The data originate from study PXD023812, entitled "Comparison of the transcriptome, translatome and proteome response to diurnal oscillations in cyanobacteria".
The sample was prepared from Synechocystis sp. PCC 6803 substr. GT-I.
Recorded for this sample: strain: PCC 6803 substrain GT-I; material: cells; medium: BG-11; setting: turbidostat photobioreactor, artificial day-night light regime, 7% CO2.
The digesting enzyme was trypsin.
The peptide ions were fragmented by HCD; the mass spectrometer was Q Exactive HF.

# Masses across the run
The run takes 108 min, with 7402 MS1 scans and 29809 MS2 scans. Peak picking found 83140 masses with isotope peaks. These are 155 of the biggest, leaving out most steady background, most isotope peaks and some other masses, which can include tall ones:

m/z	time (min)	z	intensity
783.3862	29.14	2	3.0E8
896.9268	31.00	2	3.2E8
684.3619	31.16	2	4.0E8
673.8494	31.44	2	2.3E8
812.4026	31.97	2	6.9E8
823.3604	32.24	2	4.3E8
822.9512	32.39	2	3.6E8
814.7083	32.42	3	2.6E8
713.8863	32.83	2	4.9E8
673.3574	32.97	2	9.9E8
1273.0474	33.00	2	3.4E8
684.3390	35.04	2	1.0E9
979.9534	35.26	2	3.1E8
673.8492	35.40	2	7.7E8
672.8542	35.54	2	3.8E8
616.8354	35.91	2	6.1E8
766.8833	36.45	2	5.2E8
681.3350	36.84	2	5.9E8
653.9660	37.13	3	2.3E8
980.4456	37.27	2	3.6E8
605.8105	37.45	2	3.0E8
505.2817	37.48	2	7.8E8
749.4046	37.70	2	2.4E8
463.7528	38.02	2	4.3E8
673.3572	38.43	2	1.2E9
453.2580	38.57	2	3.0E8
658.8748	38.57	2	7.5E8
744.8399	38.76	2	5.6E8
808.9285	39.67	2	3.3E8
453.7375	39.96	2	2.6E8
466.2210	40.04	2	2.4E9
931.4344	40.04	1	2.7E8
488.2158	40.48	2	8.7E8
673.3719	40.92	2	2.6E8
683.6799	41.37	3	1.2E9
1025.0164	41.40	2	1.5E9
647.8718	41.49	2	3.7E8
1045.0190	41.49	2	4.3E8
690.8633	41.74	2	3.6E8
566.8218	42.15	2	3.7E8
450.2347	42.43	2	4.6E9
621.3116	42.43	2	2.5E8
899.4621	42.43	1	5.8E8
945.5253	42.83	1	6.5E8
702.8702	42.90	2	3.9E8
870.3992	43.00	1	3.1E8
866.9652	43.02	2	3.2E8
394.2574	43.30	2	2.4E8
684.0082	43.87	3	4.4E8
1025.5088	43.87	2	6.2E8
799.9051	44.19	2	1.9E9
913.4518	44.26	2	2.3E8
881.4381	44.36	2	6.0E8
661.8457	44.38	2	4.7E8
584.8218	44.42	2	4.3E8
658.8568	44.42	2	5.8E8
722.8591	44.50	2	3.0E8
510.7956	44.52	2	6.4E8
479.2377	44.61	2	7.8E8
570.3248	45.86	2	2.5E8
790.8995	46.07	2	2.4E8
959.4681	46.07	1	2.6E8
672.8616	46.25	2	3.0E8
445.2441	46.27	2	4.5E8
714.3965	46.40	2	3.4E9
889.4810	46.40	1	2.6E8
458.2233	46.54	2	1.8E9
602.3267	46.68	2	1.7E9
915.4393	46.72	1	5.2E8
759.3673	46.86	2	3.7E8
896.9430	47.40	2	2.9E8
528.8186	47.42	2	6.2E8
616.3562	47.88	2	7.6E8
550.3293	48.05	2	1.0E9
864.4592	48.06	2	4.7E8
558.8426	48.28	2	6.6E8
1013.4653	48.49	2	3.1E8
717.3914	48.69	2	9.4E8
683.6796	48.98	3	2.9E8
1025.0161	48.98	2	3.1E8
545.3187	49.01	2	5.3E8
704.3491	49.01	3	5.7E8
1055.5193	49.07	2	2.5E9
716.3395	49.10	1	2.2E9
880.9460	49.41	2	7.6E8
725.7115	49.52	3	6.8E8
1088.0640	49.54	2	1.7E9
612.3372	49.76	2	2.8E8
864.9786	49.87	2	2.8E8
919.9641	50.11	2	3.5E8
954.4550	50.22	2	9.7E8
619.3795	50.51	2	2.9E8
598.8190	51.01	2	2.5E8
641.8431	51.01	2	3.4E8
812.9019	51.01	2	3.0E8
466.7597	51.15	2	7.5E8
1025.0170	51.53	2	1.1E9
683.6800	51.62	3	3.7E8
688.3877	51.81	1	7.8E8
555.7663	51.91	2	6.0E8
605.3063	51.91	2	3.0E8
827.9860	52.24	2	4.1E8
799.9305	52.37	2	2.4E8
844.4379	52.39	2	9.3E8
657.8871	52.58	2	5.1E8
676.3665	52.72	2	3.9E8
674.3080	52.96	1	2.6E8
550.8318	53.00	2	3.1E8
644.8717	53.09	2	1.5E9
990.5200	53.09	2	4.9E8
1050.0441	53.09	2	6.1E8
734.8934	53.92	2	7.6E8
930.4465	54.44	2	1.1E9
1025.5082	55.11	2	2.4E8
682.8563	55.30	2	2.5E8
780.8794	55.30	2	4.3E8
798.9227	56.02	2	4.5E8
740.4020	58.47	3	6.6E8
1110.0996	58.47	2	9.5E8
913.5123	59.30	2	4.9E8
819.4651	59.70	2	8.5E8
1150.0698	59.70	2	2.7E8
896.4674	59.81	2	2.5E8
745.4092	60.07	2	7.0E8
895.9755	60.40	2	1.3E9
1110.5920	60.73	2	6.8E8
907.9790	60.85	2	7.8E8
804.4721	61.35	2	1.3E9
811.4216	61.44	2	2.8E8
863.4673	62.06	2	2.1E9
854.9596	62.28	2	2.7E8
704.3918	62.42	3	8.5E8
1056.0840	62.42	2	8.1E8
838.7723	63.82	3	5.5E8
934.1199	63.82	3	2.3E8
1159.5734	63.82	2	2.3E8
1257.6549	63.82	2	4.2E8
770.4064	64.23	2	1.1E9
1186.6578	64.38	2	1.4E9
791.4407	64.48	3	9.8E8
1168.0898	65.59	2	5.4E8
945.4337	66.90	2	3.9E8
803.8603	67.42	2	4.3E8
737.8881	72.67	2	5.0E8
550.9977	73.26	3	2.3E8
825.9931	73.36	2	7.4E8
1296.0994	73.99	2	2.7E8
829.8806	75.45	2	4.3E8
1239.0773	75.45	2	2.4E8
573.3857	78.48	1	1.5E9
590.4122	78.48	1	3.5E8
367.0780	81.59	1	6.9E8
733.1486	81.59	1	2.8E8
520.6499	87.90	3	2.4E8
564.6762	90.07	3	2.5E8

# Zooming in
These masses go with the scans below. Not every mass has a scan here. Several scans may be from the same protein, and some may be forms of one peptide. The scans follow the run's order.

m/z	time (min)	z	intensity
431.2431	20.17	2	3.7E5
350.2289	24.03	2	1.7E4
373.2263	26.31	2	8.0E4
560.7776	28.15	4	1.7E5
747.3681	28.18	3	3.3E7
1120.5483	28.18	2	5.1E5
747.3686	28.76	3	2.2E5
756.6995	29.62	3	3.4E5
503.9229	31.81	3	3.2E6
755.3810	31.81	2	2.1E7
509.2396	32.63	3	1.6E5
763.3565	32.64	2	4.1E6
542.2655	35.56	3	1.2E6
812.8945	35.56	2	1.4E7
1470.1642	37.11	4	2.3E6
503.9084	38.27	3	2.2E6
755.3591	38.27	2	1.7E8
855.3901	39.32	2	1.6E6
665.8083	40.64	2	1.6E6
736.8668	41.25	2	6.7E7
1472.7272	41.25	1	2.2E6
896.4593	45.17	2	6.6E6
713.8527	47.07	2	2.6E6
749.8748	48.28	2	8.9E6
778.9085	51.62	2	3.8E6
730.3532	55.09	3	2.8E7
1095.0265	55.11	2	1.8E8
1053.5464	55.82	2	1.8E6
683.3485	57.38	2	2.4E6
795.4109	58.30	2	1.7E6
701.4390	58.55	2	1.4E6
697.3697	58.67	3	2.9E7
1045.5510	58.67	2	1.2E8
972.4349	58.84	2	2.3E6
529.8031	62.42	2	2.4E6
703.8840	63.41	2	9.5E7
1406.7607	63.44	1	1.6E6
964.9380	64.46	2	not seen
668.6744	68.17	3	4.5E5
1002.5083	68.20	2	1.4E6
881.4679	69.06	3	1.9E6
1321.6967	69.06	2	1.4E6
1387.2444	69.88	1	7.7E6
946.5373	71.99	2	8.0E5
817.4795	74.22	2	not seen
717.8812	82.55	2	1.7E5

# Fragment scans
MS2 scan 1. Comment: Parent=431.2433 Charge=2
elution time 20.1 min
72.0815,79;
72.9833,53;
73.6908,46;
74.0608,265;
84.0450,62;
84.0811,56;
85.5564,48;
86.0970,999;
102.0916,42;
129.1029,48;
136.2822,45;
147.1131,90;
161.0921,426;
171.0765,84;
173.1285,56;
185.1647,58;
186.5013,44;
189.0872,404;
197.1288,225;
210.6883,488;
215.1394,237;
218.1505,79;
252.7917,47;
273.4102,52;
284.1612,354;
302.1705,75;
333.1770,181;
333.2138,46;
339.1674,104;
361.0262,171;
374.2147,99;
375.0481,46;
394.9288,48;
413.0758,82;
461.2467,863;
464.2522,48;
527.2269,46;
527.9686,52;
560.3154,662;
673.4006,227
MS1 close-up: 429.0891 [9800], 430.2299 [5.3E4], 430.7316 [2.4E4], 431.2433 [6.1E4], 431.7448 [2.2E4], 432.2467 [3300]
Annotation: 72.0815 immonium V, 74.0608 a1, 84.0450 immonium Q-17, 86.0970 immonium L/I, 161.0921 a2, 171.0765 b2-18, 189.0872 b2, 284.1612 b3-18, 302.1705 b3, 374.2147 y3, 461.2467 y4, 560.3154 y5, 673.4006 y6
Rank 1: TSLVSAQR
Probability correct: 98%
Other possibilities: none
From: Phycobilisome 32.1 kDa linker polypeptide, phycocyanin-associated, rod 2 (cpcC2, P73204)

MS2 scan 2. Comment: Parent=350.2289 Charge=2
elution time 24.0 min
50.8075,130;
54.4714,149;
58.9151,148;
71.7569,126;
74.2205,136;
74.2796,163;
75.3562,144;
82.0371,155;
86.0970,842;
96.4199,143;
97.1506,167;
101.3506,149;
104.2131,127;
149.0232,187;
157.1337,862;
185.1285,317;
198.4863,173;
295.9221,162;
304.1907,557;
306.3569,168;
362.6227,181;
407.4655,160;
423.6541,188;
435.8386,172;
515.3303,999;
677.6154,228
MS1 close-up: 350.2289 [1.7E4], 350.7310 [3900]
Annotation: 86.0970 immonium L/I, 157.1337 a2, 185.1285 b2, 515.3303 y5
Rank 1: AIAVLGR
Probability correct: 60%
Other possibilities: none
From: uroporphyrinogen-III C-methyltransferase (hemD, Q55562), if the peptide is right

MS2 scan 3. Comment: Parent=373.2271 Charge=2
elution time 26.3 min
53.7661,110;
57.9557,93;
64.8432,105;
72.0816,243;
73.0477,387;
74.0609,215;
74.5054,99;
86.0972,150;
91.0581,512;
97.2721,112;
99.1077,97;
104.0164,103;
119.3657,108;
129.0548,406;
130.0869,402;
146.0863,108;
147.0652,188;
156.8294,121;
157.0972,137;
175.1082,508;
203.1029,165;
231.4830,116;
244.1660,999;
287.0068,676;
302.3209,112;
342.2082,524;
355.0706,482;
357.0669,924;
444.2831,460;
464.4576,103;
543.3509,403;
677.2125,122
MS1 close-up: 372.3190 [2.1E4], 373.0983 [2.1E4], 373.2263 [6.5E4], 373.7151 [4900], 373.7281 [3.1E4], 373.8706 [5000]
Annotation: 72.0816 immonium V, 74.0609 a1, 86.0972 immonium L/I, 130.0869 y1-17, 175.1082 a2, 203.1029 b2, 244.1660 y2, 444.2831 y4, 543.3509 y5
Rank 1: TTVSLPK
Probability correct: 95%
Other possibilities: none
From: Large ribosomal subunit protein uL1 (rplA, P36236)

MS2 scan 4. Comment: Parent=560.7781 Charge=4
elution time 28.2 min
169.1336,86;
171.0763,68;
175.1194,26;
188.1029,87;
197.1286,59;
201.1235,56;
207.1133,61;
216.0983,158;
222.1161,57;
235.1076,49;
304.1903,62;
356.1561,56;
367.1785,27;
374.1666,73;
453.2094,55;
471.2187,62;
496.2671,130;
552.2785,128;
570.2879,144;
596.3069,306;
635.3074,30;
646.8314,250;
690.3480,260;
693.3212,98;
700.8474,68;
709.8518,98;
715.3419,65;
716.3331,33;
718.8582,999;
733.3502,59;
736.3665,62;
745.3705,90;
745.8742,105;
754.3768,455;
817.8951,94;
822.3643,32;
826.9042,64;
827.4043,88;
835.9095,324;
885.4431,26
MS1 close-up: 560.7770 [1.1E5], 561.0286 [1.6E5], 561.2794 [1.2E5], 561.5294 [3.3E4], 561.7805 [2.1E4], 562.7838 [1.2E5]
Annotation: 169.1336 int PV-28, 175.1194 y1, 188.1029 a2, 197.1286 int PV, 201.1235 int SL, 207.1133 int YA-28, 216.0983 b2, 235.1076 int YA, 356.1561 b4-18, 374.1666 b4, 453.2094 b5-18, 471.2187 b5, 496.2671 y10^2+, 552.2785 b6-18, 570.2879 b6, 596.3069 y12^2+, 635.3074 y7, 646.8314 y13^2+, 690.3480 y14^2+, 709.8518 y15-18^2+, 715.3419 b7-18, 718.8582 y15^2+, 733.3502 b7, 745.3705 y16-18^2+, 745.8742 y16-18^2+ M+1, 754.3768 y16^2+, 826.9042 y17-18^2+, 827.4043 y17-18^2+ M+1, 835.9095 y17^2+, 885.4431 y18^2+
Rank 1: NTASPVYAGSTAESLRGTSAGSR
Probability correct: 99%
Other possibilities: none
From: Phycobilisome 32.1 kDa linker polypeptide, phycocyanin-associated, rod 2 (cpcC2, P73204)

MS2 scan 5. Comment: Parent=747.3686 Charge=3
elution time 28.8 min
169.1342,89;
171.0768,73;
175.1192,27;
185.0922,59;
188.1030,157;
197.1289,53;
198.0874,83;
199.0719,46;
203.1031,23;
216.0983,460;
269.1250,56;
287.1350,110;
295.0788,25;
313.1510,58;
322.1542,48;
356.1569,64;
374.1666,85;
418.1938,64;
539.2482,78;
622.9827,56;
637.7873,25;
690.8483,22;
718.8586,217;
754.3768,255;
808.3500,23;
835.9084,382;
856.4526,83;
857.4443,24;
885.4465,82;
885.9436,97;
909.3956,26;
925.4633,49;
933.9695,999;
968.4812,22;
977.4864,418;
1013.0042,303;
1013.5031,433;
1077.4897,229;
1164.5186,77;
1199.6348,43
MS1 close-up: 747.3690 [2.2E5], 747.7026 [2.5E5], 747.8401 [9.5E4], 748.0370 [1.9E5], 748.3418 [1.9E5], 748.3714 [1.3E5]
Same neutral mass as scan 4, at another charge. Shared peaks include scan 4's b2, b4, y1, y15^2+, y16^2+, y17^2+ and y18^2+.
Annotation: 169.1342 int PV-28, 175.1192 y1, 185.0922 int SP, 188.1030 a2, 197.1289 int PV, 198.0874 b2-18, 199.0719 b2-17, 216.0983 b2, 269.1250 b3-18, 287.1350 b3, 356.1569 b4-18, 374.1666 b4, 718.8586 y15^2+, 754.3768 y16^2+, 835.9084 y17^2+, 885.4465 y18^2+, 885.9436 y18^2+ M+1, 925.4633 y19-17^2+, 933.9695 y19^2+, 968.4812 y20-18^2+, 977.4864 y20^2+, 1013.0042 y21^2+, 1013.5031 y21^2+ M+1
Rank 1: NTASPVYAGSTAESLRGTSAGSR
Probability correct: 90%
Other possibilities: none
From: Phycobilisome 32.1 kDa linker polypeptide, phycocyanin-associated, rod 2 (cpcC2, P73204)

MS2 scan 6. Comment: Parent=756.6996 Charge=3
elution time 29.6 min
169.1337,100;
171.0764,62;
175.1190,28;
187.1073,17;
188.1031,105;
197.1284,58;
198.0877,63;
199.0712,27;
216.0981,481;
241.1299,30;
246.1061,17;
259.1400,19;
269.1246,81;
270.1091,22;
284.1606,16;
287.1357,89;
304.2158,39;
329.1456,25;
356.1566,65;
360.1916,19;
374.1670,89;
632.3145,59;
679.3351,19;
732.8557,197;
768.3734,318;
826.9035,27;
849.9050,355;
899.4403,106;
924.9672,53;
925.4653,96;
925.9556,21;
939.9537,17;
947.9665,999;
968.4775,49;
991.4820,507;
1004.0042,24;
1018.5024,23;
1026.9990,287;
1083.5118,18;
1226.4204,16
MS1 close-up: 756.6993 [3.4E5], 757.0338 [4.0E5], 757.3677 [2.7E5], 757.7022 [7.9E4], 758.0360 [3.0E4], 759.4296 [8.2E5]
Annotation: 169.1337 int PV-28, 175.1190 y1, 188.1031 a2, 197.1284 int PV, 198.0877 b2-18, 199.0712 b2-17, 216.0981 b2, 246.1061 int GST, 259.1400 a3, 269.1246 b3-18, 270.1091 b3-17, 284.1606 int SPV, 287.1357 b3, 356.1566 b4-18, 360.1916 int PVY, 374.1670 b4, 732.8557 y15^2+, 768.3734 y16^2+, 849.9050 y17^2+, 899.4403 y18^2+, 925.9556 b19^2+, 947.9665 y19^2+, 991.4820 y20^2+, 1026.9990 y21^2+
Rank 1: NTASPVYAGSTAESLRGTSAGS(+27.99)R
Probability correct: 5%
Other possibilities: NTASPVYAGS(+27.99)TAESLRGTSAGSR - 5%; NTASPVYAGSTAESLRGTS(+27.99)AGSR - 5%; NTASPVYAGSTAES(+27.99)LRGTSAGSR - 5%
These differ only in where the modification sits.
From: Phycobilisome 32.1 kDa linker polypeptide, phycocyanin-associated, rod 2 (cpcC2, P73204), if the peptide is right

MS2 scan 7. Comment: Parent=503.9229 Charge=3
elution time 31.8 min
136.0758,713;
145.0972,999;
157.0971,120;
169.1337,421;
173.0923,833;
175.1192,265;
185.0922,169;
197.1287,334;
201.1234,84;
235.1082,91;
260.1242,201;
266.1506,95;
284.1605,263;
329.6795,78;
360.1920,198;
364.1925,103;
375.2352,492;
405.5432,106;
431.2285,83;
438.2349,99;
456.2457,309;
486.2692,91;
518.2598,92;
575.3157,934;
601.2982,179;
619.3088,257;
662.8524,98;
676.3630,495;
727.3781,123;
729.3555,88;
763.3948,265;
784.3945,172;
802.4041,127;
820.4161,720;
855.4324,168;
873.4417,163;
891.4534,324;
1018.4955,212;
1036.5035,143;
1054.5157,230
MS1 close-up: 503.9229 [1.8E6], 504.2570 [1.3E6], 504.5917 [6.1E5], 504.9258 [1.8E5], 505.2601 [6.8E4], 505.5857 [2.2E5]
Annotation: 136.0758 immonium Y, 145.0972 a2, 157.0971 int SP-28, 169.1337 int PV-28, 173.0923 b2, 175.1192 y1, 185.0922 int SP, 197.1287 int PV, 201.1234 int SL, 235.1082 int YA, 260.1242 b3, 266.1506 int SPV-18, 284.1605 int SPV, 329.6795 y6-18^2+, 360.1920 int PVY, 375.2352 y3, 431.2285 int PVYA, 438.2349 b5-18, 456.2457 b5, 486.2692 y4-18, 575.3157 y5, 601.2982 b6-18, 619.3088 b6, 676.3630 y6, 729.3555 b8-18, 763.3948 y7, 802.4041 y8-18, 820.4161 y8, 873.4417 y9-18, 891.4534 y9, 1036.5035 y10-18, 1054.5157 y10
Rank 1: TASPVYAGSTAESLR
Probability correct: 99%
Other possibilities: none
From: Phycobilisome 32.1 kDa linker polypeptide, phycocyanin-associated, rod 2 (cpcC2, P73204)

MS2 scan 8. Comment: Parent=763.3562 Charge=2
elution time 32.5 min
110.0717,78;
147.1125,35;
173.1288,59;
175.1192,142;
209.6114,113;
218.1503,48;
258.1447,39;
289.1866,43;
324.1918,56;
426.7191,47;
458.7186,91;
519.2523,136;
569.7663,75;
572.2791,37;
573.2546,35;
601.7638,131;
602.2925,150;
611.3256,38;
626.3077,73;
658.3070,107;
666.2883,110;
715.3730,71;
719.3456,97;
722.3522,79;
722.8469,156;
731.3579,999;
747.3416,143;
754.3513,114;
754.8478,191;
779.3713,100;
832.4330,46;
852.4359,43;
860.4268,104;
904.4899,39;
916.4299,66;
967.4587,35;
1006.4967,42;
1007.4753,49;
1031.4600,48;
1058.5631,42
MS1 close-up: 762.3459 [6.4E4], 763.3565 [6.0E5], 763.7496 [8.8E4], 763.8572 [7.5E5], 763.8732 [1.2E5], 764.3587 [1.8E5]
Annotation: 110.0717 immonium H, 175.1192 y1, 324.1918 b3, 426.7191 y7-64^2+, 458.7186 y7^2+, 519.2523 y4, 569.7663 y10-64^2+, 573.2546 y9^2+, 601.7638 y10^2+, 602.2925 y5-64, 626.3077 y11-64^2+, 658.3070 y11^2+, 666.2883 y5, 715.3730 y6-64, 719.3456 a7, 731.3579 precursor-64^2+, 747.3416 b7, 754.3513 precursor-18^2+, 754.8478 precursor-17^2+, 779.3713 y6, 832.4330 a8, 852.4359 y7-64, 860.4268 b8, 916.4299 y7, 967.4587 y8-64, 1031.4600 y8
Rank 1: (-17.03)-QVLGNDHLM(+15.99)SQER
Probability correct: 99%
Other possibilities: none
From: Phycobilisome 32.1 kDa linker polypeptide, phycocyanin-associated, rod 2 (cpcC2, P73204)

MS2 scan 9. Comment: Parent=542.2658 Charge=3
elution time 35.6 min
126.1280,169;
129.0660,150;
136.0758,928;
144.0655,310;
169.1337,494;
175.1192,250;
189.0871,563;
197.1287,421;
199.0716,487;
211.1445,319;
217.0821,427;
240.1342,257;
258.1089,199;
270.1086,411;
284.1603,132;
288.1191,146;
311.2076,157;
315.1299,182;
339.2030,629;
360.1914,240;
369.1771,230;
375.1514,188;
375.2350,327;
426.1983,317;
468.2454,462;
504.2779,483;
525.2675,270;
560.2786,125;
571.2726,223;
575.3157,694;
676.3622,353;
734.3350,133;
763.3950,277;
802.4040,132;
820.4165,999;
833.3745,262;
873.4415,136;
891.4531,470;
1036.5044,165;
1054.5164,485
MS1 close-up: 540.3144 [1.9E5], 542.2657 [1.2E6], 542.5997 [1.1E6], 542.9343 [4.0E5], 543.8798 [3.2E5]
Compared with scan 7, the neutral mass is about 115.03 Da heavier. The peaks in common include that scan's y1, y3, y5, y6, y7, y8, y9 and y10. Shifted by that mass: scan 7's b2 to 288.1191 (b3 here), b3 to 375.1514 (b4 here), b5 to 571.2726 (b6 here), b6 to 734.3350 (b7 here).
Annotation: 129.0660 int AG, 136.0758 immonium Y, 169.1337 int PV-28, 175.1192 y1, 189.0871 a2, 197.1287 int PV, 199.0716 b2-18, 217.0821 b2, 270.1086 b3-18, 284.1603 int SPV, 288.1191 b3, 360.1914 int PVY, 375.1514 b4, 375.2350 y3, 504.2779 y4, 571.2726 b6, 575.3157 y5, 676.3622 y6, 734.3350 b7, 763.3950 y7, 802.4040 y8-18, 820.4165 y8, 873.4415 y9-18, 891.4531 y9, 1036.5044 y10-18, 1054.5164 y10
Rank 1: N(+0.98)TASPVYAGSTAESLR
Probability correct: 95%
Other possibilities: none
From: Phycobilisome 32.1 kDa linker polypeptide, phycocyanin-associated, rod 2 (cpcC2, P73204)

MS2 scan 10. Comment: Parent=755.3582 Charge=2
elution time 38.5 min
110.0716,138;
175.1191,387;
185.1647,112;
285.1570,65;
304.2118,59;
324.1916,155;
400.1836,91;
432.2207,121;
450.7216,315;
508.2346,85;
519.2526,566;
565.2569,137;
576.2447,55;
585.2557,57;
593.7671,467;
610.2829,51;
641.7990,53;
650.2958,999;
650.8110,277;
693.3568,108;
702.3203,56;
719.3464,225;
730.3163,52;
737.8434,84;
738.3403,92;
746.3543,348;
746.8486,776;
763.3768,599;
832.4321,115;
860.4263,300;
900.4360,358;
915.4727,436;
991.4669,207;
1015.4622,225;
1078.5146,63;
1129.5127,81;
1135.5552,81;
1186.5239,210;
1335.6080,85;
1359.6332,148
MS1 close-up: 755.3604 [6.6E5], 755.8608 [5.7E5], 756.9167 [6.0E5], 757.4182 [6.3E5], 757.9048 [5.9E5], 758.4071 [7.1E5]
Relative to scan 8, this peptide measures about 16.00 Da lighter. The peaks in common include scan 8's b3, b8, y1 and y4. Moved by the same mass, divided by the ion's charge: scan 8's y5 to 650.2958, y6 to 763.3768, y7 to 900.4360, y7^2+ to 450.7216, y8 to 1015.4622.
Annotation: 110.0716 immonium H, 175.1191 y1, 285.1570 int LGN, 324.1916 b3, 400.1836 int LGND, 432.2207 y3, 450.7216 y7^2+, 508.2346 y8^2+, 519.2526 y4, 565.2569 y9^2+, 585.2557 y10-17^2+, 593.7671 y10^2+, 610.2829 b6, 641.7990 y11-17^2+, 650.2958 y5, 730.3163 b7-17, 746.3543 precursor-18^2+, 746.8486 precursor-17^2+, 763.3768 y6, 832.4321 a8, 860.4263 b8, 900.4360 y7, 991.4669 b9, 1015.4622 y8, 1129.5127 y9, 1186.5239 y10, 1335.6080 b12
Rank 1: (-17.03)-QVLGNDHLMSQER
Probability correct: 99%
Other possibilities: none
From: Phycobilisome 32.1 kDa linker polypeptide, phycocyanin-associated, rod 2 (cpcC2, P73204)

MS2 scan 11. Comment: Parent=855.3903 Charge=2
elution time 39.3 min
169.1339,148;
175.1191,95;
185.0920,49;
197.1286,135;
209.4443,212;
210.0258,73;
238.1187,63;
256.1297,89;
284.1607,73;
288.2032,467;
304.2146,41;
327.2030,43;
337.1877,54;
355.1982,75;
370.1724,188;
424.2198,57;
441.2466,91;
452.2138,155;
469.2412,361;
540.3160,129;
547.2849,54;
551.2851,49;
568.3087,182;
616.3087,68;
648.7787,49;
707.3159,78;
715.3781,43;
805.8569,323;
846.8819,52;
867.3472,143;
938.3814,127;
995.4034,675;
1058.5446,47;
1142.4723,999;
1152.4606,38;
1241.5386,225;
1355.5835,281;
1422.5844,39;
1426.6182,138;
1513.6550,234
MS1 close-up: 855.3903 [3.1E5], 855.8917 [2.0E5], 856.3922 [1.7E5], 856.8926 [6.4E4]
Annotation: 169.1339 a2, 175.1191 y1, 185.0920 int PS, 197.1286 b2, 238.1187 int PSA-18, 256.1297 int PSA, 284.1607 b3, 288.2032 y2, 327.2030 a4, 337.1877 b4-18, 355.1982 b4, 370.1724 int PSAN, 441.2466 a5, 452.2138 b5-17, 469.2412 b5, 540.3160 a6, 547.2849 y5, 551.2851 b6-17, 568.3087 b6, 616.3087 int PSANVF, 707.3159 y6, 715.3781 b7, 805.8569 y15^2+, 846.8819 precursor-17^2+, 867.3472 y7, 938.3814 y8, 995.4034 y9, 1142.4723 y10, 1241.5386 y11, 1355.5835 y12, 1422.5844 b14, 1426.6182 y13, 1513.6550 y14
Rank 1: VPSANVFGAC(+57.02)C(+57.02)GSDLR
Probability correct: 99%
Other possibilities: none
From: Slr1189 protein (slr1189, P74718)

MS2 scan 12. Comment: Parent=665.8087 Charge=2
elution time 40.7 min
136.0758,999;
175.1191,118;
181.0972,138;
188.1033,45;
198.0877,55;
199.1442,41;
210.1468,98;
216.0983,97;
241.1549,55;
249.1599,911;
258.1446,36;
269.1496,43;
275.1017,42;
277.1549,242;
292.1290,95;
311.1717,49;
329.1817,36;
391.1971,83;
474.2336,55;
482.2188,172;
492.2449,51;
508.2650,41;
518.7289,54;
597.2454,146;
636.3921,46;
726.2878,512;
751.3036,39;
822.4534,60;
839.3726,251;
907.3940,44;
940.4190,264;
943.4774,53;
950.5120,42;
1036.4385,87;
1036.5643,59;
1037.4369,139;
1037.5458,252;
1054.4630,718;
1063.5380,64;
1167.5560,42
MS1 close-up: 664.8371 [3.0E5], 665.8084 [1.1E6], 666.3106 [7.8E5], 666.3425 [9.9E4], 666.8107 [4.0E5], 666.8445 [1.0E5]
Annotation: 136.0758 immonium Y, 175.1191 y1, 188.1033 int NT-28, 198.0877 int NT-18, 216.0983 int NT, 249.1599 a2, 277.1549 b2, 311.1717 int INT-18, 329.1817 int INT, 391.1971 b3, 474.2336 b4-18, 482.2188 y3, 492.2449 b4, 518.7289 y8-18^2+, 597.2454 y4, 726.2878 y5, 839.3726 y6, 940.4190 y7, 1037.4369 y8-17, 1054.4630 y8, 1167.5560 y9
Rank 1: YINTIEDFC(+57.02)R
Probability correct: 99%
Other possibilities: none
From: Slr0727 protein (slr0727, P72671)

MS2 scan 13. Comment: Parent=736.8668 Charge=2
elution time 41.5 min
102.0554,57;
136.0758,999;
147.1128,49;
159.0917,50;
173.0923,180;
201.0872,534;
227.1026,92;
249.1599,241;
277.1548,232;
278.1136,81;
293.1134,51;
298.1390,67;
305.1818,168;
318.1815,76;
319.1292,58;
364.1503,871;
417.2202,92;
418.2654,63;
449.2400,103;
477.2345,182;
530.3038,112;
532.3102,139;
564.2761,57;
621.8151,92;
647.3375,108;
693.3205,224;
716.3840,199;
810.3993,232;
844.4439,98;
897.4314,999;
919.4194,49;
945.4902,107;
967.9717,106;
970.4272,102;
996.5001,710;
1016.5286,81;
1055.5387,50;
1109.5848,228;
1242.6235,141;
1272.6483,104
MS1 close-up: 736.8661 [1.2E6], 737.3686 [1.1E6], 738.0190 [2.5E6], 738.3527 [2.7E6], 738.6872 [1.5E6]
Annotation: 102.0554 immonium E, 136.0758 immonium Y, 147.1128 y1, 173.0923 a2, 201.0872 b2, 249.1599 int YL-28, 277.1548 int YL, 293.1134 int EY, 305.1818 y3, 364.1503 b3, 418.2654 y4, 449.2400 a4, 477.2345 b4, 532.3102 y5, 647.3375 y6, 810.3993 y7, 897.4314 y8, 996.5001 y9, 1109.5848 y10, 1272.6483 y11
Rank 1: AEYLVSYDNLSAK
Probability correct: 99%
Other possibilities: none
From: Phycobilisome 32.1 kDa linker polypeptide, phycocyanin-associated, rod 2 (cpcC2, P73204)

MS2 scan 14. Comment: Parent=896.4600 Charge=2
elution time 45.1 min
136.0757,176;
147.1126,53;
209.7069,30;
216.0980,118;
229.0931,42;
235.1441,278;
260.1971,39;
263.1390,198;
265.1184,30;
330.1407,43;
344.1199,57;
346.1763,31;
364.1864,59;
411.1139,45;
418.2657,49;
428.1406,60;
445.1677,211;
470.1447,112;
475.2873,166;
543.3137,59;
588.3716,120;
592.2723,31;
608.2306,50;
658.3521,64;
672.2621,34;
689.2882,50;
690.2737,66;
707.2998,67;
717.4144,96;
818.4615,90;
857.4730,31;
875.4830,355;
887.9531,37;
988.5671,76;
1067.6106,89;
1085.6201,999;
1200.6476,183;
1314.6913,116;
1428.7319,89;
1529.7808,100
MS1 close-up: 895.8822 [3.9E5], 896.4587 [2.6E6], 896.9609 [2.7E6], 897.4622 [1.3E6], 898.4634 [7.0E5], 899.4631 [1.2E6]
Annotation: 136.0757 immonium Y, 147.1126 y1, 216.0980 int TN, 229.0931 int NN, 235.1441 a2, 260.1971 y2, 263.1390 b2, 265.1184 int YT, 330.1407 int TNN, 344.1199 int NND, 346.1763 b3-18, 364.1864 b3, 418.2657 y4, 445.1677 int TNND, 475.2873 y5, 543.3137 y11^2+, 588.3716 y6, 592.2723 b5, 689.2882 b6-18, 690.2737 b6-17, 707.2998 b6, 717.4144 y7, 818.4615 y8, 857.4730 y9-18, 875.4830 y9, 887.9531 precursor-17^2+, 988.5671 y10, 1067.6106 y11-18, 1085.6201 y11, 1200.6476 y12, 1314.6913 y13, 1428.7319 y14, 1529.7808 y15
Rank 1: VYTNNDPLGTELGGTLK
Probability correct: 99%
Other possibilities: none
From: Glycerol-3-phosphate dehydrogenase [NAD(P)+] (gpsA, P73033)

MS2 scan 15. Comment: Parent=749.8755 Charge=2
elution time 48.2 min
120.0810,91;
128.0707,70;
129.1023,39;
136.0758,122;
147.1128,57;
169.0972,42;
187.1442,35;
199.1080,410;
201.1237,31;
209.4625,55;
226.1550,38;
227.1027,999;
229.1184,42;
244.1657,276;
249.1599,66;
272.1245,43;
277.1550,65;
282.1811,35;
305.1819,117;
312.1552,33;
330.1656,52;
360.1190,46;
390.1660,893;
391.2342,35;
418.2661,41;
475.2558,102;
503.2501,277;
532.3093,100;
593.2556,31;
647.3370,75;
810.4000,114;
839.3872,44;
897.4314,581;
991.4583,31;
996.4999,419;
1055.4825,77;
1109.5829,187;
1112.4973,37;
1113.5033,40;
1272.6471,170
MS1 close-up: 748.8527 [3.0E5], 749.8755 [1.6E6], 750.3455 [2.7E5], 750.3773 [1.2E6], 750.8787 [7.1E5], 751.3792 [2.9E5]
Against scan 13, the neutral mass is about 26.02 Da heavier. Recurring here: scan 13's y4, y5, y6, y7, y8, y9, y10 and y11. Moved by the same mass: that scan's b2 to 227.1027, b3 to 390.1660, b4 to 503.2501.
Annotation: 129.1023 y1-18, 136.0758 immonium Y, 147.1128 y1, 199.1080 a2, 201.1237 y2-17, 227.1027 b2, 249.1599 int YL-28, 277.1550 int YL, 305.1819 y3, 390.1660 b3, 418.2661 y4, 475.2558 a4, 503.2501 b4, 532.3093 y5, 647.3370 y6, 810.4000 y7, 897.4314 y8, 996.4999 y9, 1109.5829 y10, 1272.6471 y11
Rank 1: (+26.02)-AEYLVSYDNLSAK
Probability correct: 85%
Other possibilities: none
From: Phycobilisome 32.1 kDa linker polypeptide, phycocyanin-associated, rod 2 (cpcC2, P73204)

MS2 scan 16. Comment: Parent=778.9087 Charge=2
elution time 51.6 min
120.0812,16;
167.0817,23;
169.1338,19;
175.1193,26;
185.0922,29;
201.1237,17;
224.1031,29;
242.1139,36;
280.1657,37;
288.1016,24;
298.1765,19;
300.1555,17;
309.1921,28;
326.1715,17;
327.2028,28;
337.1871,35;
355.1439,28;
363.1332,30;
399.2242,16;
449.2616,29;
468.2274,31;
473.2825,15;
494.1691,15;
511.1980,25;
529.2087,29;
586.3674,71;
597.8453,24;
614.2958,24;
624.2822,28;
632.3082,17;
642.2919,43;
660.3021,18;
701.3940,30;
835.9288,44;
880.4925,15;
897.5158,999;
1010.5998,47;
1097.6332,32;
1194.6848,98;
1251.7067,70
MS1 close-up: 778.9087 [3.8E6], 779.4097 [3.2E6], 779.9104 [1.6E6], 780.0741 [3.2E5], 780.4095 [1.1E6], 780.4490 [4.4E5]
Annotation: 167.0817 int PS-18, 175.1193 y1, 185.0922 int PS, 201.1237 int SI, 224.1031 int GPS-18, 242.1139 int GPS, 280.1657 int PSI-18, 288.1016 b3-18, 298.1765 int PSI, 363.1332 b4, 449.2616 y8^2+, 473.2825 y4, 529.2087 b6-18, 586.3674 y5, 597.8453 y11^2+, 632.3082 a7, 642.2919 b7-18, 660.3021 b7, 701.3940 y6, 880.4925 y8-17, 897.5158 y8, 1010.5998 y9, 1097.6332 y10, 1194.6848 y11, 1251.7067 y12
Rank 1: SSMGPSIPVDINALR
Probability correct: 99%
Other possibilities: none
From: Large ribosomal subunit protein uL1 (rplA, P36236)

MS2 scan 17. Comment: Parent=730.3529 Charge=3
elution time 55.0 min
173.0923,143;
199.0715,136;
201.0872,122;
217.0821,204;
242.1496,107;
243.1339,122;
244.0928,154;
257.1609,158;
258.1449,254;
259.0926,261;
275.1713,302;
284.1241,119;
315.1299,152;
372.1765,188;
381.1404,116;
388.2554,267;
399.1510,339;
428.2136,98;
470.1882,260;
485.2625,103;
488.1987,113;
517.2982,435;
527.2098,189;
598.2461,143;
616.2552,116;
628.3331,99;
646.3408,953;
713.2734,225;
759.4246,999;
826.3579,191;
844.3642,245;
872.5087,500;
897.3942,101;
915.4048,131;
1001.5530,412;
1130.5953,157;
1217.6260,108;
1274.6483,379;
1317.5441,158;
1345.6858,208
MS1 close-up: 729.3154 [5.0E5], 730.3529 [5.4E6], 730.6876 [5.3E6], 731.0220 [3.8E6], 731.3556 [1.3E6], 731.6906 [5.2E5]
Annotation: 173.0923 a2, 199.0715 int TD-18, 201.0872 b2, 217.0821 int TD, 242.1496 int IQ, 243.1339 int EL, 244.0928 int DAG, 257.1609 y2-18, 258.1449 y2-17, 259.0926 int EE, 275.1713 y2, 284.1241 b3-18, 315.1299 int DAGA, 372.1765 int EEL, 388.2554 y3, 399.1510 b4-18, 470.1882 b5-18, 485.2625 int EELI, 488.1987 b5, 517.2982 y4, 527.2098 b6-18, 598.2461 b7-18, 616.2552 b7, 628.3331 y5-18, 646.3408 y5, 713.2734 b8-18, 759.4246 y6, 826.3579 b9-18, 844.3642 b9, 872.5087 y7, 897.3942 b10-18, 915.4048 b10, 1001.5530 y8, 1130.5953 y9, 1217.6260 y10, 1274.6483 y11, 1317.5441 b14, 1345.6858 y12
Rank 1: EATDAGADIAGSEELIEEIQK
Probability correct: 99%
Other possibilities: none
From: Large ribosomal subunit protein uL1 (rplA, P36236)

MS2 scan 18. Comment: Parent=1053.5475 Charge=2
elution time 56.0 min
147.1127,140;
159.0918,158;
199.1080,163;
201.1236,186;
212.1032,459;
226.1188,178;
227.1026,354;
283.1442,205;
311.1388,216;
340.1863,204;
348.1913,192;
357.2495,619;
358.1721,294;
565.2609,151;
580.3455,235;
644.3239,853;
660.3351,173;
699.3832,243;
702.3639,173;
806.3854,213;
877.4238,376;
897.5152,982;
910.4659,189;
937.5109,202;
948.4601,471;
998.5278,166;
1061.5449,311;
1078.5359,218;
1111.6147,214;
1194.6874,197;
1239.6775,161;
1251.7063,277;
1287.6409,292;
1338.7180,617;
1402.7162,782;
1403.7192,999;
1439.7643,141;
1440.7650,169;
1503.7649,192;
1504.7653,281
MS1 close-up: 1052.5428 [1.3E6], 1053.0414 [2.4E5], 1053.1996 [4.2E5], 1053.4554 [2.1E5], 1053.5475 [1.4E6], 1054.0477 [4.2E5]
Relative to scan 16, the neutral mass is about 549.28 Da heavier. Recurring here: that scan's y8, y11 and y12.
Annotation: 201.1236 b2, 348.1913 b3, 897.5152 y8, 1194.6874 y11, 1251.7063 y12
Rank 1: TVFVSSSM(+15.99)GPSIPVDINALR
Probability correct: 90%
Other possibilities: none
From: Large ribosomal subunit protein uL1 (rplA, P36236)

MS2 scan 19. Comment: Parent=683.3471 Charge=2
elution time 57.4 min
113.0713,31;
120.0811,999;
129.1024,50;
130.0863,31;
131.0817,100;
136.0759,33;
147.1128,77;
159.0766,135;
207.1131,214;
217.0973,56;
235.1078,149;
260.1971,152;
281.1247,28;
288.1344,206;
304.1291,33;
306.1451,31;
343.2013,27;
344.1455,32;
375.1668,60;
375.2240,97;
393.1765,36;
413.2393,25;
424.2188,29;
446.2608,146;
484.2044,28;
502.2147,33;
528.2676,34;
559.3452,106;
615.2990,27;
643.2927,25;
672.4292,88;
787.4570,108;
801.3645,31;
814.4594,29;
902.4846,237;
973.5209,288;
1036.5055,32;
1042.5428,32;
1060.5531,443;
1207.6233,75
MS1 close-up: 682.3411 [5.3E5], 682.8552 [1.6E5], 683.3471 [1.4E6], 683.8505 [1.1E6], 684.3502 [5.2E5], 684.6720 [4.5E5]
Annotation: 120.0811 immonium F, 129.1024 y1-18, 130.0863 y1-17, 131.0817 a2, 147.1128 y1, 159.0766 b2, 207.1131 int SF-28, 217.0973 int SF-18, 235.1078 int SF, 260.1971 y2, 288.1344 b3-18, 306.1451 b3, 344.1455 int DDL, 375.1668 b4-18, 375.2240 y3, 393.1765 b4, 413.2393 int DLLA, 446.2608 y4, 559.3452 y5, 672.4292 y6, 787.4570 y7, 902.4846 y8, 973.5209 y9, 1042.5428 y10-18, 1060.5531 y10, 1207.6233 y11
Rank 1: ASFSADDLLAN(+0.98)LK
Probability correct: 99%
Other possibilities: none
From: Large ribosomal subunit protein uL1 (rplA, P36236)

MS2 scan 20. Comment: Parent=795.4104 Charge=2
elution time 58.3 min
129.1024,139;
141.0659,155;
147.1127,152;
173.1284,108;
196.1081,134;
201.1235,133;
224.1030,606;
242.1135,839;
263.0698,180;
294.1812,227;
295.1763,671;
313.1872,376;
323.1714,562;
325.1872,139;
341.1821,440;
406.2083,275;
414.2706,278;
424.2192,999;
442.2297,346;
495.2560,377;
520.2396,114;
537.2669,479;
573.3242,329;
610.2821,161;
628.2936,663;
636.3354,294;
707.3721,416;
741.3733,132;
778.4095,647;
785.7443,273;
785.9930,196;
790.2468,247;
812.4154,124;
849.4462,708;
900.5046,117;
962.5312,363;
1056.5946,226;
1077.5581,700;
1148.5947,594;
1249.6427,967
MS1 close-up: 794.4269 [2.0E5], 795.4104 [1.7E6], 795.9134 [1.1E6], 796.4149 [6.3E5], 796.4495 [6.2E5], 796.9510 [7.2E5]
Annotation: 129.1024 y1-18, 141.0659 b2, 147.1127 y1, 173.1284 int TV-28, 201.1235 int TV, 224.1030 b3-18, 242.1135 b3, 294.1812 y2, 313.1872 a4, 323.1714 b4-18, 341.1821 b4, 424.2192 b5-18, 442.2297 b5, 495.2560 b6-18, 520.2396 y4-17, 537.2669 y4, 610.2821 b7-18, 628.2936 b7, 636.3354 y5, 707.3721 y6, 741.3733 b8, 778.4095 y7, 812.4154 b9, 849.4462 y8, 962.5312 y9, 1077.5581 y10, 1148.5947 y11, 1249.6427 y12
Rank 1: (+26.02)-GGTVTADLAAAVNEFK
Probability correct: 85%
Other possibilities: none
From: Large ribosomal subunit protein uL1 (rplA, P36236)

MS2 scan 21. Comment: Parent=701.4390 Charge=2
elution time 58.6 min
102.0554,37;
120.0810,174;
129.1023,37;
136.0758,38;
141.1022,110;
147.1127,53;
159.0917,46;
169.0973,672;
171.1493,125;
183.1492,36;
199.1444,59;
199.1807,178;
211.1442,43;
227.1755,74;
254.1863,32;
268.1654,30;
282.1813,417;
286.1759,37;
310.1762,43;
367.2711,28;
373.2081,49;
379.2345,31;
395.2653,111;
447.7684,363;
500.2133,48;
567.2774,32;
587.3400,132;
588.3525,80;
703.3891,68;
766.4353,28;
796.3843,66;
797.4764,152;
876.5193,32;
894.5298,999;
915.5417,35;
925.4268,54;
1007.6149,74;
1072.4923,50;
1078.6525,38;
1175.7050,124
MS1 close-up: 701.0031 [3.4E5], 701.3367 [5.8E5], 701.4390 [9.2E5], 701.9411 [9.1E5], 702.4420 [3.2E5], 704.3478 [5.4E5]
Annotation: 102.0554 immonium E, 129.1023 y1-18, 141.1022 int PA-28, 147.1127 y1, 169.0973 int PA, 183.1492 int IP-28, 199.1807 a2, 211.1442 int IP, 227.1755 b2, 282.1813 int IPA, 367.2711 a4, 379.2345 int PALP, 395.2653 b4, 447.7684 y8^2+, 587.3400 y5, 588.3525 y11^2+, 797.4764 y7, 876.5193 y8-18, 894.5298 y8, 1007.6149 y9, 1078.6525 y10, 1175.7050 y11
Rank 1: IIPALPPLPLTEK
Probability correct: 99%
Other possibilities: none
From: uroporphyrinogen-III C-methyltransferase (hemD, Q55562)
Probable second peptide in the scan: VVSMPSWELFETQDAAYK (3+, m/z 701.00): 199.1444 b2, 286.1759 b3, 310.1762 y2, 567.2774 y5, 796.3843 y7, 925.4268 y8, 1072.4923 y9

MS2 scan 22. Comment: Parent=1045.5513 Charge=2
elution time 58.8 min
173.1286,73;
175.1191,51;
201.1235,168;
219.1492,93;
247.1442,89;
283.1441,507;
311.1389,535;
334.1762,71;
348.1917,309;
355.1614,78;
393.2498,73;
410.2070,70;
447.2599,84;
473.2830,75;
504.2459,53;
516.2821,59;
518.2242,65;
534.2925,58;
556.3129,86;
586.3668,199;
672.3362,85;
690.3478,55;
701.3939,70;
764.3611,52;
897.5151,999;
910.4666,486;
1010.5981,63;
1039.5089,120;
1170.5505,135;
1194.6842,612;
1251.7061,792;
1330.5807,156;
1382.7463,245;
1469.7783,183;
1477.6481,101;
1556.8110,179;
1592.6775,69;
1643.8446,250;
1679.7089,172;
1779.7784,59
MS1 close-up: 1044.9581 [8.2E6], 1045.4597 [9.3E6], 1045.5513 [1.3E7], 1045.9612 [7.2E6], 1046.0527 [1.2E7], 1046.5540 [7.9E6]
Relative to scan 18, the neutral mass is about 15.99 Da lighter. Shared peaks include scan 18's b2, b3, y8, y11 and y12.
Annotation: 173.1286 a2, 175.1191 y1, 201.1235 b2, 219.1492 int VF-28, 247.1442 int VF, 334.1762 int FVS, 348.1917 b3, 447.2599 b4, 473.2830 y4, 516.2821 b5-18, 534.2925 b5, 586.3668 y5, 690.3478 b7-18, 701.3939 y6, 897.5151 y8, 1010.5981 y9, 1194.6842 y11, 1251.7061 y12, 1382.7463 y13, 1469.7783 y14, 1556.8110 y15, 1643.8446 y16
Rank 1: TVFVSSSMGPSIPVDINALR
Probability correct: 99%
Other possibilities: none
From: Large ribosomal subunit protein uL1 (rplA, P36236)
Probable second peptide in the scan: YFVSDFC(+57.02)MEPQEYFVK (2+, m/z 1044.96): 311.1389 b2, 393.2498 y3, 410.2070 b3, 556.3129 y4, 910.4666 y7, 1039.5089 y8, 1170.5505 y9, 1330.5807 y10, 1477.6481 y11, 1592.6775 y12, 1679.7089 y13

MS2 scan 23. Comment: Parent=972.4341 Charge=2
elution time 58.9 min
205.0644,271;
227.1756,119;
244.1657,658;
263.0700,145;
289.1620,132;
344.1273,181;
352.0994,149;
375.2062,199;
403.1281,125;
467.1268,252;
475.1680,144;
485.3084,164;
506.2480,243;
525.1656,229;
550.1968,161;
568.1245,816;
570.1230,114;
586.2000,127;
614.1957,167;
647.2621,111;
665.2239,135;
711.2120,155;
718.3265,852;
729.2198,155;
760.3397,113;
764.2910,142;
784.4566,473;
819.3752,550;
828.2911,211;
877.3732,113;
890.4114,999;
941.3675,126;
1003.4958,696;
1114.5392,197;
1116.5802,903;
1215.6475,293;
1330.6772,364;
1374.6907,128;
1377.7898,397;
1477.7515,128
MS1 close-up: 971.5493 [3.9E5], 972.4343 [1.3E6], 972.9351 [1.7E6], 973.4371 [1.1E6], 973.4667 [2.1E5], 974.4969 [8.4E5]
Annotation: 205.0644 b2, 227.1756 int LI, 244.1657 y2, 263.0700 int M(+15.99)D, 344.1273 int PDM, 352.0994 b3, 375.2062 y3, 403.1281 b4-64, 467.1268 b4, 475.1680 int PDMM, 506.2480 y4, 525.1656 int M(+15.99)DFD, 550.1968 b5-64, 586.2000 a5, 614.1957 b5, 665.2239 b6-64, 711.2120 b6-18, 718.3265 y6, 729.2198 b6, 764.2910 b7-64, 819.3752 y7, 828.2911 b7, 877.3732 b8-64, 890.4114 y8, 941.3675 b8, 1003.4958 y9, 1116.5802 y10, 1215.6475 y11, 1330.6772 y12, 1477.7515 y13
Rank 1: GM(+15.99)M(+15.99)DFDVLIATPDMMPK
Probability correct: 99%
Other possibilities: none
From: Large ribosomal subunit protein uL1 (rplA, P36236)

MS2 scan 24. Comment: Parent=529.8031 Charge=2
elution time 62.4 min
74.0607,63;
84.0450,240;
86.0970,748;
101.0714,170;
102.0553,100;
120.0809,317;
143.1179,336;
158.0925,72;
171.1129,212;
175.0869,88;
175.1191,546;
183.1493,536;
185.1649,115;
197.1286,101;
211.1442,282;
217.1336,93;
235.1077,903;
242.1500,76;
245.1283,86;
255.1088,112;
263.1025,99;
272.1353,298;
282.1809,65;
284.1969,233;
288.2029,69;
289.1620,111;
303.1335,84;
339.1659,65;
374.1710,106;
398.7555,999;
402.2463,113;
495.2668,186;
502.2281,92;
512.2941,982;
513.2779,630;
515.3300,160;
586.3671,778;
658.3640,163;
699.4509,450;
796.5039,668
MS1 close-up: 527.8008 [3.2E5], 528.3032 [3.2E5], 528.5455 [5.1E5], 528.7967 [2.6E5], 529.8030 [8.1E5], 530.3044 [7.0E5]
Annotation: 86.0970 immonium L/I, 120.0809 immonium F, 158.0925 y1-17, 175.1191 y1, 183.1493 int PL-28, 211.1442 int PL, 217.1336 int FP-28, 235.1077 a2, 245.1283 int FP, 263.1025 b2, 282.1809 int PLA, 288.2029 y2, 398.7555 y7^2+, 515.3300 y4, 586.3671 y5, 699.4509 y6, 796.5039 y7
Rank 1: DFPLANILR
Probability correct: 99%
Other possibilities: none
From: Putative nickel insertion protein (slr1411, P72725)

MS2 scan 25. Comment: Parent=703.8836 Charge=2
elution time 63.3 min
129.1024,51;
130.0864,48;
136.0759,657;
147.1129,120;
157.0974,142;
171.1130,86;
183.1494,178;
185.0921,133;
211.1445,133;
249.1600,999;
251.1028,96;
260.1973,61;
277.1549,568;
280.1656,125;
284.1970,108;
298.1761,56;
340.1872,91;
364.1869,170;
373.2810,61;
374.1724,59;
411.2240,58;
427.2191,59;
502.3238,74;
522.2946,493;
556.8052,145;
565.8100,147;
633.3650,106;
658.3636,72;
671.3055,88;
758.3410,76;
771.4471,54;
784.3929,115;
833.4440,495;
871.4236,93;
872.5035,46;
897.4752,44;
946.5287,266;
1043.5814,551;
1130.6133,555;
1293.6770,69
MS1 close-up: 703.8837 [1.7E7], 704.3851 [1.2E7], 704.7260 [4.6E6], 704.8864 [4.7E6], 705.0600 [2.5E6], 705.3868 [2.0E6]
Annotation: 129.1024 y1-18, 130.0864 y1-17, 136.0759 immonium Y, 147.1129 y1, 157.0974 int SP-28, 183.1494 int PL-28, 185.0921 int SP, 211.1445 int PL, 249.1600 a2, 251.1028 int YS, 260.1973 y2, 277.1549 b2, 280.1656 int SPL-18, 298.1761 int SPL, 340.1872 int PLE, 364.1869 b3, 373.2810 y3, 374.1724 int MEL, 411.2240 int PLEA, 427.2191 int SPLE, 502.3238 y4, 522.2946 y9^2+, 556.8052 y10-18^2+, 565.8100 y10^2+, 633.3650 y5, 671.3055 int PLEAME, 833.4440 y7, 946.5287 y8, 1043.5814 y9, 1130.6133 y10, 1293.6770 y11
Rank 1: LYSPLEAMELLK
Probability correct: 99%
Other possibilities: none
From: Large ribosomal subunit protein uL1 (rplA, P36236)

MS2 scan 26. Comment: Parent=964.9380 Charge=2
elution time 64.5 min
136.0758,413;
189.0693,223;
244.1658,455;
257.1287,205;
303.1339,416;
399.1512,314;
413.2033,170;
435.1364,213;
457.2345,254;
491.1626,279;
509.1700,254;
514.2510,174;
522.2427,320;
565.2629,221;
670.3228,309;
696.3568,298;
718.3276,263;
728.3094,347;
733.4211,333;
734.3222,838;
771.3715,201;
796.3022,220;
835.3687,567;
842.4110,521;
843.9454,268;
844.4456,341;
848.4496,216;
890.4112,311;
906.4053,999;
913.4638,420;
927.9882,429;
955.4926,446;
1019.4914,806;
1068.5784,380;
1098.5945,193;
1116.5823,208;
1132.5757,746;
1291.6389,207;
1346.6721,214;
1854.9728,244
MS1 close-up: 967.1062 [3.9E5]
Annotation: 189.0693 b2, 244.1658 y2, 435.1364 b4, 491.1626 int PDMM(+15.99), 509.1700 int MDFD, 522.2427 y4, 670.3228 y6-64, 734.3222 y6, 771.3715 y7-64, 796.3022 b7, 835.3687 y7, 842.4110 y8-64, 906.4053 y8, 955.4926 y9-64, 1019.4914 y9, 1068.5784 y10-64, 1132.5757 y10, 1346.6721 y12
Rank 1: GMMDFDVLIATPDMM(+15.99)PK picked at isotope +1
Probability correct: 55%
Other possibilities: GMMDFDVLIATPDM(+15.99)MPK picked at isotope +1 - 45%
These differ only in where the modification sits.
From: Large ribosomal subunit protein uL1 (rplA, P36236)

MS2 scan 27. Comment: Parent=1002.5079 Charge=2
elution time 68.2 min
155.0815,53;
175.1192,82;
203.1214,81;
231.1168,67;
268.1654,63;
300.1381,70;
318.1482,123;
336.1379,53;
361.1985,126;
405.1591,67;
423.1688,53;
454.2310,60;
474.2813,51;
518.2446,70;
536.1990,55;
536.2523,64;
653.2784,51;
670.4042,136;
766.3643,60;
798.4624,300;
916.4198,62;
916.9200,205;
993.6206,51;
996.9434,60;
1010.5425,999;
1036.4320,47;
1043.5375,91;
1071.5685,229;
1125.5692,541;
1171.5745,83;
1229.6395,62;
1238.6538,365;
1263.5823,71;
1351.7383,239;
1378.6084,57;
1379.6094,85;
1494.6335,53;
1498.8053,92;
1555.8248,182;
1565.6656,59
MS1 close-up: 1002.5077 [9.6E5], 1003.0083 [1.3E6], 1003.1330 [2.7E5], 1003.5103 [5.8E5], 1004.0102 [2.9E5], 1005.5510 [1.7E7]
Annotation: 175.1192 y1, 203.1214 a2, 231.1168 b2, 300.1381 b3-18, 318.1482 b3, 336.1379 int MGF, 361.1985 y2, 423.1688 int SMGF, 474.2813 y3, 653.2784 b6, 670.4042 y5, 766.3643 b7, 798.4624 y6, 1010.5425 y8, 1125.5692 y9, 1238.6538 y10, 1351.7383 y11, 1498.8053 y12, 1555.8248 y13
Rank 1: MVSMGFLIDPDQPVIWR
Probability correct: 99%
Other possibilities: none
From: Iron-sulfur cluster carrier protein (mrp, P53383)

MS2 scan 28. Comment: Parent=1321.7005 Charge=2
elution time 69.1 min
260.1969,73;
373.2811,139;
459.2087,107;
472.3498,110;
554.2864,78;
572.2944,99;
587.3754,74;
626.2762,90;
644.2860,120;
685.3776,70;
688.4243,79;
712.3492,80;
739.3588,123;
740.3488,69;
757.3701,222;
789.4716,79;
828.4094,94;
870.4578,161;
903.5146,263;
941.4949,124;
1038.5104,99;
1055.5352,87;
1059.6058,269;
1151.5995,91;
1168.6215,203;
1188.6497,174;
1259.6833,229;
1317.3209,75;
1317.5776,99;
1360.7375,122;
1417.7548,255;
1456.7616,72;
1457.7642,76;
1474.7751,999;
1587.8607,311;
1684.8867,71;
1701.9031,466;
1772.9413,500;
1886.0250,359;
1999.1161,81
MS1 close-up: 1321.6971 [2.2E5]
Annotation: 260.1969 y2, 373.2811 y3, 459.2087 int SLEE, 472.3498 y4, 587.3754 y5, 626.2762 b6-18, 644.2860 b6, 688.4243 y6, 739.3588 b7-18, 740.3488 b7-17, 757.3701 b7, 789.4716 y7, 870.4578 b8, 903.5146 y8, 941.4949 b9, 1038.5104 b10-17, 1055.5352 b10, 1059.6058 y10, 1151.5995 b11-17, 1168.6215 b11, 1188.6497 y11, 1259.6833 y12, 1360.7375 y13, 1417.7548 y14, 1456.7616 y15-18, 1457.7642 y15-18 M+1, 1474.7751 y15, 1587.8607 y16, 1684.8867 y17-17, 1701.9031 y17, 1772.9413 y18, 1886.0250 y19, 1999.1161 y20
Rank 1: GQSLEEILANLGGTAEGVNTTDVLIK
Probability correct: 99%
Other possibilities: none
From: Glycerol-3-phosphate dehydrogenase [NAD(P)+] (gpsA, P73033)

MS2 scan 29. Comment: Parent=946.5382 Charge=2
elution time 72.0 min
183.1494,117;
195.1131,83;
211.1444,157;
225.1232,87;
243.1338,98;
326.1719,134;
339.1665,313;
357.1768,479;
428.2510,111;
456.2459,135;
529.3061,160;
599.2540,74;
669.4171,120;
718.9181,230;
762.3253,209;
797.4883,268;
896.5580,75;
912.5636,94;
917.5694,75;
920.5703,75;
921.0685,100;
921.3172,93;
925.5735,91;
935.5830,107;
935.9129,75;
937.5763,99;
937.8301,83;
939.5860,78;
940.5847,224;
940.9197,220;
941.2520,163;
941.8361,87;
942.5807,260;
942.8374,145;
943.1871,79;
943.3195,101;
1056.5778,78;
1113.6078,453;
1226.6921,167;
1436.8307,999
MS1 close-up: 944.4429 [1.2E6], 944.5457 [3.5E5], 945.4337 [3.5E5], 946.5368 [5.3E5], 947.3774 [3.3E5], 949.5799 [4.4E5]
Annotation: 183.1494 int PL-28, 211.1444 int PL, 225.1232 b2-18, 243.1338 b2, 339.1665 b3-18, 357.1768 b3, 428.2510 a4, 456.2459 b4, 718.9181 y13^2+, 797.4883 y7, 896.5580 y8, 1056.5778 y9, 1113.6078 y10, 1226.6921 y11, 1436.8307 y13
Rank 1: ELNVPLLGC(+57.02)VPLEIGLR
Probability correct: 99%
Other possibilities: none
From: Iron-sulfur cluster carrier protein (mrp, P53383)

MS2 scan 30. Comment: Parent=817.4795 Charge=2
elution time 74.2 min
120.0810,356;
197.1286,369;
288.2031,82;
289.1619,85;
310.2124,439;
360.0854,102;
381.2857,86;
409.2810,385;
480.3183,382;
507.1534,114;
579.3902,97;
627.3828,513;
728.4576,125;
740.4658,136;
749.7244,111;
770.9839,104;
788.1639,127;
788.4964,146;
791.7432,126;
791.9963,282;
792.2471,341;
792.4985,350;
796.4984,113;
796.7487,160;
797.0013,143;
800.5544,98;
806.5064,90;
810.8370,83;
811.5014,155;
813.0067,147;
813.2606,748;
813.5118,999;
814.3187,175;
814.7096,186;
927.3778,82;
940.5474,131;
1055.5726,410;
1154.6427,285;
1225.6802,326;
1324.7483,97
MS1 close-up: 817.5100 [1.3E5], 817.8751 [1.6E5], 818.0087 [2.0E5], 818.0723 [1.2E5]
Annotation: 197.1286 b2, 288.2031 y2, 310.2124 b3, 381.2857 a4, 409.2810 b4, 480.3183 b5, 579.3902 b6, 627.3828 y5, 740.4658 y6, 811.5014 y7, 940.5474 y8, 1055.5726 y9, 1154.6427 y10, 1225.6802 y11, 1324.7483 y12
Rank 1: (+26.02)-LGIVAVDEAIPLELR
Probability correct: 90%
Other possibilities: none
From: Phycobilisome 32.1 kDa linker polypeptide, phycocyanin-associated, rod 2 (cpcC2, P73204)

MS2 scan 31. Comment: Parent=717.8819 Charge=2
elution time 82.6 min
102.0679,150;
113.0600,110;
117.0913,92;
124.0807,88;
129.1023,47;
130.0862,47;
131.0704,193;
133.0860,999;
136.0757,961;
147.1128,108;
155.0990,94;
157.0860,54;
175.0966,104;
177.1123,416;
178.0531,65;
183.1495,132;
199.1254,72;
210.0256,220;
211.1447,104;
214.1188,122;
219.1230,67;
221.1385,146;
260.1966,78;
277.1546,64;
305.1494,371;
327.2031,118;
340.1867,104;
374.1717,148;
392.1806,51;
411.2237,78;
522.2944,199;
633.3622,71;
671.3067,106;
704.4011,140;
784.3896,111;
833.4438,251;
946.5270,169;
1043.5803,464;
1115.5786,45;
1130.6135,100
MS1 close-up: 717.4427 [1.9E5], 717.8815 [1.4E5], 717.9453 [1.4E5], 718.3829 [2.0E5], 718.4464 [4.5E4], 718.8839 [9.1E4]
Compared with scan 25, the neutral mass is about 28.00 Da heavier. Shared peaks include scan 25's y1, y2, y5, y7, y8, y9, y9^2+ and y10. Shifted by that mass: that scan's b2 to 305.1494, b3 to 392.1806.
Annotation: 129.1023 y1-18, 130.0862 y1-17, 136.0757 immonium Y, 147.1128 y1, 183.1495 int PL-28, 211.1447 int PL, 260.1966 y2, 277.1546 a2, 305.1494 b2, 340.1867 int PLE, 374.1717 b3-18, 392.1806 b3, 411.2237 int PLEA, 522.2944 y9^2+, 633.3622 y5, 671.3067 int PLEAME, 704.4011 y6, 784.3896 b7-18, 833.4438 y7, 946.5270 y8, 1043.5803 y9, 1130.6135 y10
Rank 1: (+27.99)-LYSPLEAMELLK
Probability correct: 80%
Other possibilities: none
From: Large ribosomal subunit protein uL1 (rplA, P36236), if the peptide is right

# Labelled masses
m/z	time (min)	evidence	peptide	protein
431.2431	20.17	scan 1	TSLVSAQR	cpcC2
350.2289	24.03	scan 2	AIAVLGR (uncertain)	hemD, if the peptide is right
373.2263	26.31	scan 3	TTVSLPK	rplA
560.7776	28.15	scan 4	NTASPVYAGSTAESLRGTSAGSR	cpcC2
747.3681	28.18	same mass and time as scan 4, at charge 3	NTASPVYAGSTAESLRGTSAGSR	cpcC2
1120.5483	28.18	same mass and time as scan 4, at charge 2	NTASPVYAGSTAESLRGTSAGSR	cpcC2
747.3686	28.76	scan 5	NTASPVYAGSTAESLRGTSAGSR	cpcC2
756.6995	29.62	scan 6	NTASPVYAGSTAESLRGTSAGS(+27.99)R (only a guess)	cpcC2, if the peptide is right
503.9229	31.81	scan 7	TASPVYAGSTAESLR	cpcC2
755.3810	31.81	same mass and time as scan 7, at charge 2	TASPVYAGSTAESLR	cpcC2
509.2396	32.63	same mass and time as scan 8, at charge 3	(-17.03)-QVLGNDHLM(+15.99)SQER	cpcC2
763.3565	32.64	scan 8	(-17.03)-QVLGNDHLM(+15.99)SQER	cpcC2
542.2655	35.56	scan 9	N(+0.98)TASPVYAGSTAESLR	cpcC2
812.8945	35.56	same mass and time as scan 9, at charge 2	N(+0.98)TASPVYAGSTAESLR	cpcC2
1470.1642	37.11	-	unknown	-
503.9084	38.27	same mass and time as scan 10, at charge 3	(-17.03)-QVLGNDHLMSQER	cpcC2
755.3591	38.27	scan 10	(-17.03)-QVLGNDHLMSQER	cpcC2
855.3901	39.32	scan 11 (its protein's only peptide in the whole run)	VPSANVFGAC(+57.02)C(+57.02)GSDLR	Slr1189 protein (P74718) (rests on one peptide)
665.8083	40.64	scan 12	YINTIEDFC(+57.02)R	Slr0727 protein (P72671)
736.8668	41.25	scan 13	AEYLVSYDNLSAK	cpcC2
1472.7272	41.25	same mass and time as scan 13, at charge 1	AEYLVSYDNLSAK	cpcC2
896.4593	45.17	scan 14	VYTNNDPLGTELGGTLK	gpsA
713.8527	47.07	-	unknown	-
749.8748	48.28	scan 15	(+26.02)-AEYLVSYDNLSAK	cpcC2
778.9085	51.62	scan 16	SSMGPSIPVDINALR	rplA
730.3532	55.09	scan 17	EATDAGADIAGSEELIEEIQK	rplA
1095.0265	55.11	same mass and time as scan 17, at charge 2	EATDAGADIAGSEELIEEIQK	rplA
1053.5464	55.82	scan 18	TVFVSSSM(+15.99)GPSIPVDINALR	rplA
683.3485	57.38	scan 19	ASFSADDLLAN(+0.98)LK	rplA
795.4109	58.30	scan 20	(+26.02)-GGTVTADLAAAVNEFK	rplA
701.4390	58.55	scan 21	IIPALPPLPLTEK	hemD
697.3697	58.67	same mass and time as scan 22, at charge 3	TVFVSSSMGPSIPVDINALR	rplA
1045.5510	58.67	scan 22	TVFVSSSMGPSIPVDINALR	rplA
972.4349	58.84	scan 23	GM(+15.99)M(+15.99)DFDVLIATPDMMPK	rplA
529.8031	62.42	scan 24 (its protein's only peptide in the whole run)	DFPLANILR	slr1411 (rests on one peptide)
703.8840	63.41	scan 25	LYSPLEAMELLK	rplA
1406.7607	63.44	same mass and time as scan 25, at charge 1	LYSPLEAMELLK	rplA
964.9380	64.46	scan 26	GMMDFDVLIATPDMM(+15.99)PK picked at isotope +1 (site uncertain)	rplA
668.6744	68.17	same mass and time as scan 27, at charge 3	MVSMGFLIDPDQPVIWR	mrp
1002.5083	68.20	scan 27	MVSMGFLIDPDQPVIWR	mrp
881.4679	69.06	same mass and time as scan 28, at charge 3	GQSLEEILANLGGTAEGVNTTDVLIK	gpsA
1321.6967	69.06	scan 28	GQSLEEILANLGGTAEGVNTTDVLIK	gpsA
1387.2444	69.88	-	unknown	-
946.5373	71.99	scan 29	ELNVPLLGC(+57.02)VPLEIGLR	mrp
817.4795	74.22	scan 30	(+26.02)-LGIVAVDEAIPLELR	cpcC2
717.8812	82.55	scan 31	(+27.99)-LYSPLEAMELLK (uncertain)	rplA, if the peptide is right

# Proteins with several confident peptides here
- Scans 1, 4, 5, 7, 8, 9, 10, 13, 15 and 30: 7 peptides of Phycobilisome 32.1 kDa linker polypeptide, phycocyanin-associated, rod 2 (cpcC2, P73204). These scans cover residues 2-24, 42-54, 197-219 and 244-256 of its 273 residues. Scan 6 may belong here too.
- Scans 3, 16, 17, 18, 19, 20, 22, 23, 25 and 26: 8 peptides of Large ribosomal subunit protein uL1 (rplA, P36236). These scans cover residues 21-32, 62-68, 87-124, 143-158, 179-191 and 212-231 of its 238 residues. Scan 31 may belong here too.
- Scans 14 and 28: 2 peptides of Glycerol-3-phosphate dehydrogenase [NAD(P)+] (gpsA, P73033). These scans cover residues 155-171 and 246-271 of its 317 residues.
- Scans 27 and 29: 2 peptides of Iron-sulfur cluster carrier protein (mrp, P53383). These scans cover residues 173-189 and 298-314 of its 353 residues.